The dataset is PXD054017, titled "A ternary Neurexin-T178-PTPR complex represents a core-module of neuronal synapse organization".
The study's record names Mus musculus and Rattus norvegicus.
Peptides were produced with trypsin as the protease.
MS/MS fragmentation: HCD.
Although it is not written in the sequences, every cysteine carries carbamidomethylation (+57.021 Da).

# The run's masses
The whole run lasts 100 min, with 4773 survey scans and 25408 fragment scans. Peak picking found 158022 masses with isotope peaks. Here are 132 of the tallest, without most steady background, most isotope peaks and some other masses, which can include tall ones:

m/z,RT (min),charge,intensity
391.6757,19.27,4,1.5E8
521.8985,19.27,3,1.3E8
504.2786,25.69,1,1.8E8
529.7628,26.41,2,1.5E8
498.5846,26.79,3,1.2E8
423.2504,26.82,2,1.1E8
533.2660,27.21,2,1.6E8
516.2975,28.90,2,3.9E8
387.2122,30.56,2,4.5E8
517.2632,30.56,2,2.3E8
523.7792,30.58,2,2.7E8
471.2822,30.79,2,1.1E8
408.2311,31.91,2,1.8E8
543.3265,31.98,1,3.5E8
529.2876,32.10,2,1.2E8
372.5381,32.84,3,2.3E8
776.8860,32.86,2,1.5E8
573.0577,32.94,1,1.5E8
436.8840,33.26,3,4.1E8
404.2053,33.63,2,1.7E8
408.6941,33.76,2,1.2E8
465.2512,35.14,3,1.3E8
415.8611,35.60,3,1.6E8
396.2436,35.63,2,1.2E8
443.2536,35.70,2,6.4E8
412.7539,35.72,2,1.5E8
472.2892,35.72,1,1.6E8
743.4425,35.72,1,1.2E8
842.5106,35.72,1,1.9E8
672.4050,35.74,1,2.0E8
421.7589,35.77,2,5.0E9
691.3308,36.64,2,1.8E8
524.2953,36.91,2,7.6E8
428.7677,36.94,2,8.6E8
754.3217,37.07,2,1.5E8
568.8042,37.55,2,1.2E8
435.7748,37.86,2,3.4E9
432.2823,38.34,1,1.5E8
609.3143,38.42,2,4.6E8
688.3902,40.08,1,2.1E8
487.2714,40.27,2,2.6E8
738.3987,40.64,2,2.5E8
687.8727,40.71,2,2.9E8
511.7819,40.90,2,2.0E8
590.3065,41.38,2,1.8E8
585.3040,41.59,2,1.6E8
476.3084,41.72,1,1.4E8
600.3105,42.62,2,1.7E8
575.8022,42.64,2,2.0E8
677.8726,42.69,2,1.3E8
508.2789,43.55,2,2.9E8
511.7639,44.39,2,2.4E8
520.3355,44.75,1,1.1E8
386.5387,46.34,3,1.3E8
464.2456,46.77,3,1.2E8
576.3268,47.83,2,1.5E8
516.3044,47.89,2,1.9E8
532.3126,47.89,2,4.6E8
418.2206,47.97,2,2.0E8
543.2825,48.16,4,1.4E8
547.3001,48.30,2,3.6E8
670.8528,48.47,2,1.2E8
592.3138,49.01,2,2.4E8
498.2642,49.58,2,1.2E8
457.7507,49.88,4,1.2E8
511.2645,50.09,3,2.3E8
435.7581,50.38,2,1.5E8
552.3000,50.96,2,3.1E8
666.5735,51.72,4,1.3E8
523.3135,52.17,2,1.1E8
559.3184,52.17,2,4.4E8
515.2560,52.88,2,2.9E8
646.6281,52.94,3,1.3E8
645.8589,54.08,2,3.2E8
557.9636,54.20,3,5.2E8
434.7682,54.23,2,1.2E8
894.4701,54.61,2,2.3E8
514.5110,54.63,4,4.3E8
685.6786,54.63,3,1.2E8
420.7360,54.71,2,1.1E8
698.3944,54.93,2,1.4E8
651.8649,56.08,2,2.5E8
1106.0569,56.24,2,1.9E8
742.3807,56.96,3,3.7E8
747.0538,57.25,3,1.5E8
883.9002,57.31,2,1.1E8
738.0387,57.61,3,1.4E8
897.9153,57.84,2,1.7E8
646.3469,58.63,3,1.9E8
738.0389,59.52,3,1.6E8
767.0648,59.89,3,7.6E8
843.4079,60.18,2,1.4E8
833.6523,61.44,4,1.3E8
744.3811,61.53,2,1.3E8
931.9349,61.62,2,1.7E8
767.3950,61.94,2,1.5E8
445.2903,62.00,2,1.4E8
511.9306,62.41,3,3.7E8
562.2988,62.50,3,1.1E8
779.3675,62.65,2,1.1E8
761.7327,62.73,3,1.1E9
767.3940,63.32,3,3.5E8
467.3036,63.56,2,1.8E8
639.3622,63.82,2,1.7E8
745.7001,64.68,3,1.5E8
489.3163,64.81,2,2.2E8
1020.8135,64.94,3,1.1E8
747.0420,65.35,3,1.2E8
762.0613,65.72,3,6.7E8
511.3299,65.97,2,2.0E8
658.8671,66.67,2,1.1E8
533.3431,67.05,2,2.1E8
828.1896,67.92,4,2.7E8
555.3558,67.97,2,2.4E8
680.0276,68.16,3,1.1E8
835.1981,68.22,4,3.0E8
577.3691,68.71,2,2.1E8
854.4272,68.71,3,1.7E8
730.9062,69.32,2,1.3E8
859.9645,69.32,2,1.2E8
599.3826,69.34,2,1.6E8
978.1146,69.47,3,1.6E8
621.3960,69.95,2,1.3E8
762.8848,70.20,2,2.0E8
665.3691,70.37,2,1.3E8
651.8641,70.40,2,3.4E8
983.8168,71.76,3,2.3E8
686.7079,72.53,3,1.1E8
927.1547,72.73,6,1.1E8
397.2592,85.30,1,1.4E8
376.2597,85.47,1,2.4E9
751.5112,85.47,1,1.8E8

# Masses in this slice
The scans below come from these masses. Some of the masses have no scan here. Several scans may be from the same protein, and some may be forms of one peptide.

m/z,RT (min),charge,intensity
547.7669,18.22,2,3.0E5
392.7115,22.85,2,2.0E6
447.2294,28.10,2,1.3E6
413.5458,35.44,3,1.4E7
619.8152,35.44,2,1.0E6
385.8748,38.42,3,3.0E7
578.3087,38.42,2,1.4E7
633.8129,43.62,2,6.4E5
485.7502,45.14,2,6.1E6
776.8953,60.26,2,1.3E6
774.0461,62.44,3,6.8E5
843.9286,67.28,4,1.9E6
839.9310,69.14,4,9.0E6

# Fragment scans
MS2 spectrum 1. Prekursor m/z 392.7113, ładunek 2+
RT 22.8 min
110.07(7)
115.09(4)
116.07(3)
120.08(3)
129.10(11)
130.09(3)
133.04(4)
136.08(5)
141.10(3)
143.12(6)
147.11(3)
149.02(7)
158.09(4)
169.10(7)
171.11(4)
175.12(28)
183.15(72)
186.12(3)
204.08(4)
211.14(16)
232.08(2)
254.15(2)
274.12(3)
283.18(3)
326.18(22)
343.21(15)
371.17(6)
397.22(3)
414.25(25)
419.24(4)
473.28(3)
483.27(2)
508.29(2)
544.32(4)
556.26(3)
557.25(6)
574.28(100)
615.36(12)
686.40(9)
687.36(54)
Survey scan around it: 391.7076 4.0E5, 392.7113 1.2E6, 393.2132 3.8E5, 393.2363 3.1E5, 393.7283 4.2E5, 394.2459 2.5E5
Peaks accounted for: {"175.12": "y1 +R", "343.21": "y3 +PA", "414.25": "y4 +A", "574.28": "y5 +C", "687.36": "y6 +L", "211.14": "b2 +PL", "371.17": "b3 +C", "158.09": "y1-17", "326.18": "y3-17", "397.22": "y4-17", "557.25": "y5-17", "183.15": "a2", "141.10": "internal-AP-28", "169.10": "internal-AP", "204.08": "internal-CA-28", "232.08": "internal-CA", "274.12": "internal-LC", "133.04": "immonium C(cam)"}
Peptide: PLCAPAR, high, 99%
From: Neurexin-2 (Nrxn2, Q63374, Rattus norvegicus)

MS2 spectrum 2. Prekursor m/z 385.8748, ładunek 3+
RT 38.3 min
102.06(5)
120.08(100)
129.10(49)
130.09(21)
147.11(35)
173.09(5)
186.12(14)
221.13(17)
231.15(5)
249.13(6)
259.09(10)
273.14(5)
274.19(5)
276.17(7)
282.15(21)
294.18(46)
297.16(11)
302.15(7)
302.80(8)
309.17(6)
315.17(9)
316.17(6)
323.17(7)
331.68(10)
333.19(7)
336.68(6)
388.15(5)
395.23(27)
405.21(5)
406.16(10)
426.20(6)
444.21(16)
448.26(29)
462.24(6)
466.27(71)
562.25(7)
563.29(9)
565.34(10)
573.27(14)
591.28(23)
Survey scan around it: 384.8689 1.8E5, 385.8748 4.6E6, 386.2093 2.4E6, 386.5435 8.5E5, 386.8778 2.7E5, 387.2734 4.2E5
Peaks accounted for: {"147.11": "y1 +K", "294.18": "y2 +F", "395.23": "y3 +T", "466.27": "y4 +A", "565.34": "y5 +V", "186.12": "b2 +GK", "315.17": "b3 +E", "444.21": "b4 +E", "591.28": "b5 +F", "129.10": "y1-18", "130.09": "y1-17", "276.17": "y2-18", "448.26": "y4-18", "297.16": "b3-18", "426.20": "b4-18", "573.27": "b5-18", "336.68": "b6-18(2+)", "563.29": "a5", "173.09": "internal-AT", "221.13": "internal-TF-28", "249.13": "internal-TF", "259.09": "internal-EE", "388.15": "internal-EEF-18", "406.16": "internal-EEF", "102.06": "immonium E", "120.08": "immonium F"}
Peptide: GKEEFVATFK, high, 99%
From: Neurexin-2 (Nrxn2, Q63374, Rattus norvegicus)

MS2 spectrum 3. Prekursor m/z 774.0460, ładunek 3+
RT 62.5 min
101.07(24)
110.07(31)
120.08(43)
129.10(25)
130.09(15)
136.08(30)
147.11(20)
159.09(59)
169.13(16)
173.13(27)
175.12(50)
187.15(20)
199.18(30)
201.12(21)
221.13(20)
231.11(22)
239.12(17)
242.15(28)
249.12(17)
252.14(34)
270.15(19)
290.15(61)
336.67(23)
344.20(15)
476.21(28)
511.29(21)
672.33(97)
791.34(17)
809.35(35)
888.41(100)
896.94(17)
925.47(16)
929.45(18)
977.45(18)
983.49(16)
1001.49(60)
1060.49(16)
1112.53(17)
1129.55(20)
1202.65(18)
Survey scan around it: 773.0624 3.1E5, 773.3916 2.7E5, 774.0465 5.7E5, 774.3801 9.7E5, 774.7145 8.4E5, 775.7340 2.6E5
Peaks accounted for: {"175.12": "y1 +R", "290.15": "y2 +D", "476.21": "y4 +AD", "672.33": "y6 +PV", "336.67": "y6(2+)", "888.41": "y8 +DT", "1001.49": "y9 +L", "1129.55": "y10 +Q", "249.12": "b2 +FT", "809.35": "b7", "977.45": "b9 +PA", "983.49": "y9-18", "1112.53": "y10-17", "231.11": "b2-18", "344.20": "b3-18", "791.34": "b7-18", "1060.49": "b10-18", "221.13": "a2", "173.13": "internal-LS-28", "201.12": "internal-LS", "242.15": "internal-LQ", "252.14": "internal-PAT-18", "270.15": "internal-PAT", "511.29": "internal-PATLQ", "101.07": "immonium Q", "120.08": "immonium F"}
Peptide: FTLSCAEPATLQLDTPVADDR, high, 99%
From: Neurexin-2 (Nrxn2, Q63374, Rattus norvegicus)

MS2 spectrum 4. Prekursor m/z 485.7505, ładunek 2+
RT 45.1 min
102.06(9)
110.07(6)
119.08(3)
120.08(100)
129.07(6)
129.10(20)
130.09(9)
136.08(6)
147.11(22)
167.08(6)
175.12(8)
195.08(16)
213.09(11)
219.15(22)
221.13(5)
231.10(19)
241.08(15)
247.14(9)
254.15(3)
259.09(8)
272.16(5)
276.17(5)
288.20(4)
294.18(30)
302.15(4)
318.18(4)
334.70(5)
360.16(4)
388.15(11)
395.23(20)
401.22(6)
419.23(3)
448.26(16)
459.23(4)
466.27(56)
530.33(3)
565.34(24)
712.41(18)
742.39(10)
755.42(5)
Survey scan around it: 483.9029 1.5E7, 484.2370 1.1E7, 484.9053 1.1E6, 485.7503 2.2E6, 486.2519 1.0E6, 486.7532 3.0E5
Relative to scan 2, the neutral mass is about 185.12 Da lighter. The peaks in common include that scan's y1, y2, y3, y4 and y5. Shifted by that mass: scan 2's b4 to 259.09 (b2 here).
Peaks accounted for: {"147.11": "y1 +K", "294.18": "y2 +F", "395.23": "y3 +T", "466.27": "y4 +A", "565.34": "y5 +V", "712.41": "y6 +F", "259.09": "b2 +EE", "129.10": "y1-18", "130.09": "y1-17", "276.17": "y2-18", "448.26": "y4-18", "241.08": "b2-18", "388.15": "b3-18", "102.06": "a1", "231.10": "a2", "219.15": "internal-FV-28", "247.14": "internal-FV", "254.15": "internal-VAT-18", "272.16": "internal-VAT", "318.18": "internal-FVA", "419.23": "internal-FVAT", "120.08": "immonium F"}
Peptide: EEFVATFK, high, 99%
From: Neurexin-2 (Nrxn2, Q63374, Rattus norvegicus)

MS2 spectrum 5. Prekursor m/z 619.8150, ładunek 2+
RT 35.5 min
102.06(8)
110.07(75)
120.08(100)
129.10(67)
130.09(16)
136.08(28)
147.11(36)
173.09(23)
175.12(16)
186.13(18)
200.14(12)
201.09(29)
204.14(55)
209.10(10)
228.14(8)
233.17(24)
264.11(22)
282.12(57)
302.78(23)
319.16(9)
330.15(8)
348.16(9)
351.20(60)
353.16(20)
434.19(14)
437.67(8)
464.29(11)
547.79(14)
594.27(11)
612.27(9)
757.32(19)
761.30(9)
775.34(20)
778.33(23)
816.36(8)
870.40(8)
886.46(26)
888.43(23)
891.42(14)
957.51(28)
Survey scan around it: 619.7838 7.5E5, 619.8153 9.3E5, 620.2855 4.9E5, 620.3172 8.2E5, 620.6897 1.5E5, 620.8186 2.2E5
Peaks accounted for: {"147.11": "y1 +K", "204.14": "y2 +G", "351.20": "y3 +F", "464.29": "y4 +I", "886.46": "y8", "957.51": "y9 +A", "547.79": "y10(2+) +H", "282.12": "b3 +SGH", "353.16": "b4 +A", "612.27": "b7 +GTT", "775.34": "b8 +Y", "888.43": "b9 +I", "129.10": "y1-18", "130.09": "y1-17", "186.13": "y2-18", "264.11": "b3-18", "594.27": "b7-18", "757.32": "b8-18", "209.10": "internal-HA", "110.07": "immonium H", "120.08": "immonium F", "136.08": "immonium Y"}
Peptide: SGHAGTTYIFGK, high, 99%
From: a variant or close relative of Neurexin-2 (Nrxn2, Q63374, Rattus norvegicus)

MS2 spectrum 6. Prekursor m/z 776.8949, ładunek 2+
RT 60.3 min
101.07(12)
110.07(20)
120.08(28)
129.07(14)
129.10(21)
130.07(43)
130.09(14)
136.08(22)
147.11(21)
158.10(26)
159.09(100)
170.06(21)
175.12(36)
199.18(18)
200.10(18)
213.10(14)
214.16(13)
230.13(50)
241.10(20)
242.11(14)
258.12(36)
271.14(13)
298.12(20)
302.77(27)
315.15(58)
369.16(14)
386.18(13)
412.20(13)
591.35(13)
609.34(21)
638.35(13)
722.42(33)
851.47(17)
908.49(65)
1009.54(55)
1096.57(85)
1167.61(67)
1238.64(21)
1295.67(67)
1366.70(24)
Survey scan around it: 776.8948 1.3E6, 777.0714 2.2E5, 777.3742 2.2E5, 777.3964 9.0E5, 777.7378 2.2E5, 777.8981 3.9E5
Peaks accounted for: {"175.12": "y1 +R", "609.34": "y5", "722.42": "y6 +L", "851.47": "y7 +E", "908.49": "y8 +G", "1009.54": "y9 +T", "1096.57": "y10 +S", "1167.61": "y11 +A", "1238.64": "y12 +A", "1295.67": "y13 +G", "1366.70": "y14 +A", "258.12": "b2 +WA", "315.15": "b3 +G", "386.18": "b4 +A", "230.13": "a2", "101.07": "internal-AG-28", "129.07": "internal-AG", "200.10": "internal-AGA", "271.14": "internal-AGAA", "120.08": "immonium F", "159.09": "immonium W"}
Peptide: WAGAASTGELSFSLR, high, 99%
From: Neurexin-2 (Nrxn2, Q63374, Rattus norvegicus)

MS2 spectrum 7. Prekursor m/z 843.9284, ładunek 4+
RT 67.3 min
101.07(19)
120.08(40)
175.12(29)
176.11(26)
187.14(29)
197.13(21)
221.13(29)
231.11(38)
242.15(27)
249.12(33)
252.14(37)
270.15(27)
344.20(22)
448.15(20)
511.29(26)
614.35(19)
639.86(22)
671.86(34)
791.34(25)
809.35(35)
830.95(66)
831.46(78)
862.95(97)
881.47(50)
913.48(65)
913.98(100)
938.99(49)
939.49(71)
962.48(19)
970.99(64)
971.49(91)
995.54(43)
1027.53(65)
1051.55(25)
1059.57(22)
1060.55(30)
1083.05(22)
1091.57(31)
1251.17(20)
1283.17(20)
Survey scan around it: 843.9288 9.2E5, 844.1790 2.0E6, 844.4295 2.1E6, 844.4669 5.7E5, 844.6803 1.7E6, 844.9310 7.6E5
Relative to scan 3, this peptide measures about 1052.57 Da heavier. The peaks in common include scan 3's b2, b7 and y1. Shifted by that mass, divided by the ion's charge: scan 3's y6(2+) to 862.95 (y14(2+) here).
Peaks accounted for: {"175.12": "y1 +R", "614.35": "y9(2+)", "671.86": "y10(2+) +D", "862.95": "y14(2+)", "913.48": "y15(2+) +T", "970.99": "y16(2+) +D", "1027.53": "y17(2+) +L", "1091.57": "y18(2+) +Q", "249.12": "b2 +FT", "809.35": "b7", "639.86": "y10-64(2+)", "830.95": "y14-64(2+)", "881.47": "y15-64(2+)", "938.99": "y16-64(2+)", "962.48": "y16-17(2+)", "995.54": "y17-64(2+)", "1083.05": "y18-17(2+)", "231.11": "b2-18", "344.20": "b3-18", "791.34": "b7-18", "221.13": "a2", "197.13": "internal-PV", "242.15": "internal-LQ", "252.14": "internal-PAT-18", "270.15": "internal-PAT", "448.15": "internal-SCAE", "511.29": "internal-PATLQ", "101.07": "immonium Q", "120.08": "immonium F", "831.46": "y14-64(2+) iso1", "913.98": "y15(2+) iso1", "939.49": "y16-64(2+) iso1", "971.49": "y16(2+) iso1"}
Peptide: FTLSCAEPATLQLDTPVADDRWHM(ox)VLLTR, fairly high, 90%
From: Neurexin-2 (Nrxn2, Q63374, Rattus norvegicus)

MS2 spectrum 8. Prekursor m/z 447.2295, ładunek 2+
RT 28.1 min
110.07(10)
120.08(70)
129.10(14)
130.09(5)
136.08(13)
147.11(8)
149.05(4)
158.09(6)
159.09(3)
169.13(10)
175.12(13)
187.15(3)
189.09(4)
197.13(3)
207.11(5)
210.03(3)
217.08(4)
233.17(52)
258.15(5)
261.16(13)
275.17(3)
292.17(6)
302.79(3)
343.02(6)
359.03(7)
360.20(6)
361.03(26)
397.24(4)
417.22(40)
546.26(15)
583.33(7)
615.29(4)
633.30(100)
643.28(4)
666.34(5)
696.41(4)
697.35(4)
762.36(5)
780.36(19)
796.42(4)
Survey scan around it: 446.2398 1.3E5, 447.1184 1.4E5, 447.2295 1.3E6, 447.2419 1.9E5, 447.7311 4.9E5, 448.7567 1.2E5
Peaks accounted for: {"175.12": "y1 +R", "360.20": "y4 +GAG", "417.22": "y5 +G", "546.26": "y6 +E", "633.30": "y7 +S", "780.36": "y8 +F", "261.16": "b2 +LF", "158.09": "y1-17", "615.29": "y7-18", "762.36": "y8-18", "233.17": "a2", "189.09": "internal-SE-28", "217.08": "internal-SE", "120.08": "immonium F"}
Peptide: LFSEGGAGR, high, 99%
From: Neurexin-2 (Nrxn2, Q63374, Rattus norvegicus)

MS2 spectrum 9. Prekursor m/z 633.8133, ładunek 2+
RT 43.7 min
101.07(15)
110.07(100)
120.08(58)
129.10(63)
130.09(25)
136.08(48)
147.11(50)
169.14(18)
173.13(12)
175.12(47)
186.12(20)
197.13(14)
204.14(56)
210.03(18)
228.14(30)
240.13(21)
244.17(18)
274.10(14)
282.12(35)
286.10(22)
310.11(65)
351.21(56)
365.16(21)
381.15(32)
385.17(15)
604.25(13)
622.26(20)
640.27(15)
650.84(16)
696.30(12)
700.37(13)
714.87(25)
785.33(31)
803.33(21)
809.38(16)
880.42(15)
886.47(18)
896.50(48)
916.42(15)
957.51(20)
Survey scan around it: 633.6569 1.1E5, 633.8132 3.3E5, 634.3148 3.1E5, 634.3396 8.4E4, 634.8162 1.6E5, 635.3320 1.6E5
Against scan 5, this peptide measures about 28.00 Da heavier. Shared peaks include that scan's y1, y2, y3, y8 and y9. Moved by the same mass: scan 5's b3 to 310.11, b4 to 381.15, b7 to 640.27, b8 to 803.33, b9 to 916.42.
Peaks accounted for: {"147.11": "y1 +K", "204.14": "y2 +G", "351.21": "y3 +F", "886.47": "y8", "957.51": "y9 +A", "310.11": "b3 +(fo)-SGH", "381.15": "b4 +A", "640.27": "b7 +GTT", "803.33": "b8 +Y", "916.42": "b9 +I", "129.10": "y1-18", "130.09": "y1-17", "186.12": "y2-18", "622.26": "b7-18", "785.33": "b8-18", "282.12": "a3", "110.07": "immonium H", "120.08": "immonium F", "136.08": "immonium Y"}
Peptide: (fo)-SGHAGTTYIFGK, medium, 75%; S(fo)GHAGTTYIFGK, very low, 10%; none of these, very low, 15%
From: a variant or close relative of Neurexin-2 (Nrxn2, Q63374, Rattus norvegicus)

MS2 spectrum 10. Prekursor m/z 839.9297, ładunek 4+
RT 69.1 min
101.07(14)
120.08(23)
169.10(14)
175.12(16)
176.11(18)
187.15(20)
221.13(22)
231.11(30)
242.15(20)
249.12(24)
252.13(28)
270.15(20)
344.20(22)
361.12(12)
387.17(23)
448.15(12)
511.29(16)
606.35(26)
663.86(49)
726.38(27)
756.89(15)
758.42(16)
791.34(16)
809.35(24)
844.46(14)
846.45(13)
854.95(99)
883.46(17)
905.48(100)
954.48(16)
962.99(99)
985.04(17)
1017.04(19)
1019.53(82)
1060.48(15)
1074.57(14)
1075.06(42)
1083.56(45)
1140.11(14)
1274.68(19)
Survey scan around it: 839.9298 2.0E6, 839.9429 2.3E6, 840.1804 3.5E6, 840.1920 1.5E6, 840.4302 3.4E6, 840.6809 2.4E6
Relative to scan 7, this peptide measures about 15.99 Da lighter. Shared peaks include that scan's b2, b7 and y1. Moved by the same mass, divided by the ion's charge: that scan's y10(2+) to 663.86, y14(2+) to 854.95, y15(2+) to 905.48, y16(2+) to 962.99, y17(2+) to 1019.53.
Peaks accounted for: {"175.12": "y1 +R", "663.86": "y10(2+)", "756.89": "y12(2+) +AD", "854.95": "y14(2+) +PV", "905.48": "y15(2+) +T", "962.99": "y16(2+) +D", "1019.53": "y17(2+) +L", "1083.56": "y18(2+) +Q", "1140.11": "y19(2+) +L", "1274.68": "y22(2+) +PAT", "249.12": "b2 +FT", "809.35": "b7", "954.48": "y16-17(2+)", "1074.57": "y18-18(2+)", "1075.06": "y18-17(2+)", "231.11": "b2-18", "344.20": "b3-18", "791.34": "b7-18", "1060.48": "b10-18", "221.13": "a2", "169.10": "internal-PA", "242.15": "internal-LQ", "252.13": "internal-PAT-18", "270.15": "internal-PAT", "448.15": "internal-SCAE", "511.29": "internal-PATLQ", "101.07": "immonium Q", "120.08": "immonium F"}
Peptide: FTLSCAEPATLQLDTPVADDRWHMVLLTR, fairly high, 90%
From: Neurexin-2 (Nrxn2, Q63374, Rattus norvegicus)

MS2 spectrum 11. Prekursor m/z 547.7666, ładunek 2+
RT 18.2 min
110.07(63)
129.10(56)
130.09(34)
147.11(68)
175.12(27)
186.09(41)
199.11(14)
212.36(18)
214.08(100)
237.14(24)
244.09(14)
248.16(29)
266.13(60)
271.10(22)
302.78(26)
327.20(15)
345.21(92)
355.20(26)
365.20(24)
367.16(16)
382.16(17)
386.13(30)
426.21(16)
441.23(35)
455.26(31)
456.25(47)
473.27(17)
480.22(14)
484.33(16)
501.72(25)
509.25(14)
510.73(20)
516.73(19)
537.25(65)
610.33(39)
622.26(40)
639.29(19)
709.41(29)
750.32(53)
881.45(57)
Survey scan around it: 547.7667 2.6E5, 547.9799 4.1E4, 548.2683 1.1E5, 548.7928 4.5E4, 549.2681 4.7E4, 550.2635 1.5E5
Peaks accounted for: {"147.11": "y1 +K", "248.16": "y2 +T", "345.21": "y3 +P", "473.27": "y4 +Q", "610.33": "y5 +H", "709.41": "y6 +V", "355.20": "y6(2+)", "881.45": "y8 +GD", "441.23": "y8(2+)", "214.08": "b3 +(fo)-GGA", "271.10": "b4 +G", "386.13": "b5 +D", "622.26": "b7 +VH", "750.32": "b8 +Q", "129.10": "y1-18", "130.09": "y1-17", "327.20": "y3-18", "455.26": "y4-18", "456.25": "y4-17", "367.16": "b8-17(2+)", "186.09": "a3", "199.11": "internal-PT", "237.14": "internal-VH", "244.09": "internal-AGD", "266.13": "internal-HQ", "365.20": "internal-VHQ", "480.22": "internal-DVHQ", "110.07": "immonium H"}
Peptide: (fo)-GGAGDVHQPTK, fairly high, 90%
From: Neurexin-2 (Nrxn2, Q63374, Rattus norvegicus)

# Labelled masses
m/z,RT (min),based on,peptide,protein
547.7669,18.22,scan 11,(fo)-GGAGDVHQPTK,Nrxn2
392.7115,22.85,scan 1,PLCAPAR,Nrxn2
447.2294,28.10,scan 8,LFSEGGAGR,Nrxn2
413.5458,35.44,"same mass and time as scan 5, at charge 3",SGHAGTTYIFGK,a variant or close relative of Nrxn2
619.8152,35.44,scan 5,SGHAGTTYIFGK,a variant or close relative of Nrxn2
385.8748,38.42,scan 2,GKEEFVATFK,Nrxn2
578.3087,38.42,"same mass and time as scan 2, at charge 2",GKEEFVATFK,Nrxn2
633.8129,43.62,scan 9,(fo)-SGHAGTTYIFGK (site uncertain),a variant or close relative of Nrxn2
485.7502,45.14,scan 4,EEFVATFK,Nrxn2
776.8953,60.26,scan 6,WAGAASTGELSFSLR,Nrxn2
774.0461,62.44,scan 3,FTLSCAEPATLQLDTPVADDR,Nrxn2
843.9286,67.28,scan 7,FTLSCAEPATLQLDTPVADDRWHM(ox)VLLTR,Nrxn2
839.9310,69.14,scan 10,FTLSCAEPATLQLDTPVADDRWHMVLLTR,Nrxn2

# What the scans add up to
- Scans 1, 2, 3, 4, 5, 6, 7, 8, 9, 10 and 11: 9 peptides of Neurexin-2 (Nrxn2, Q63374, Rattus norvegicus) or of its close relatives.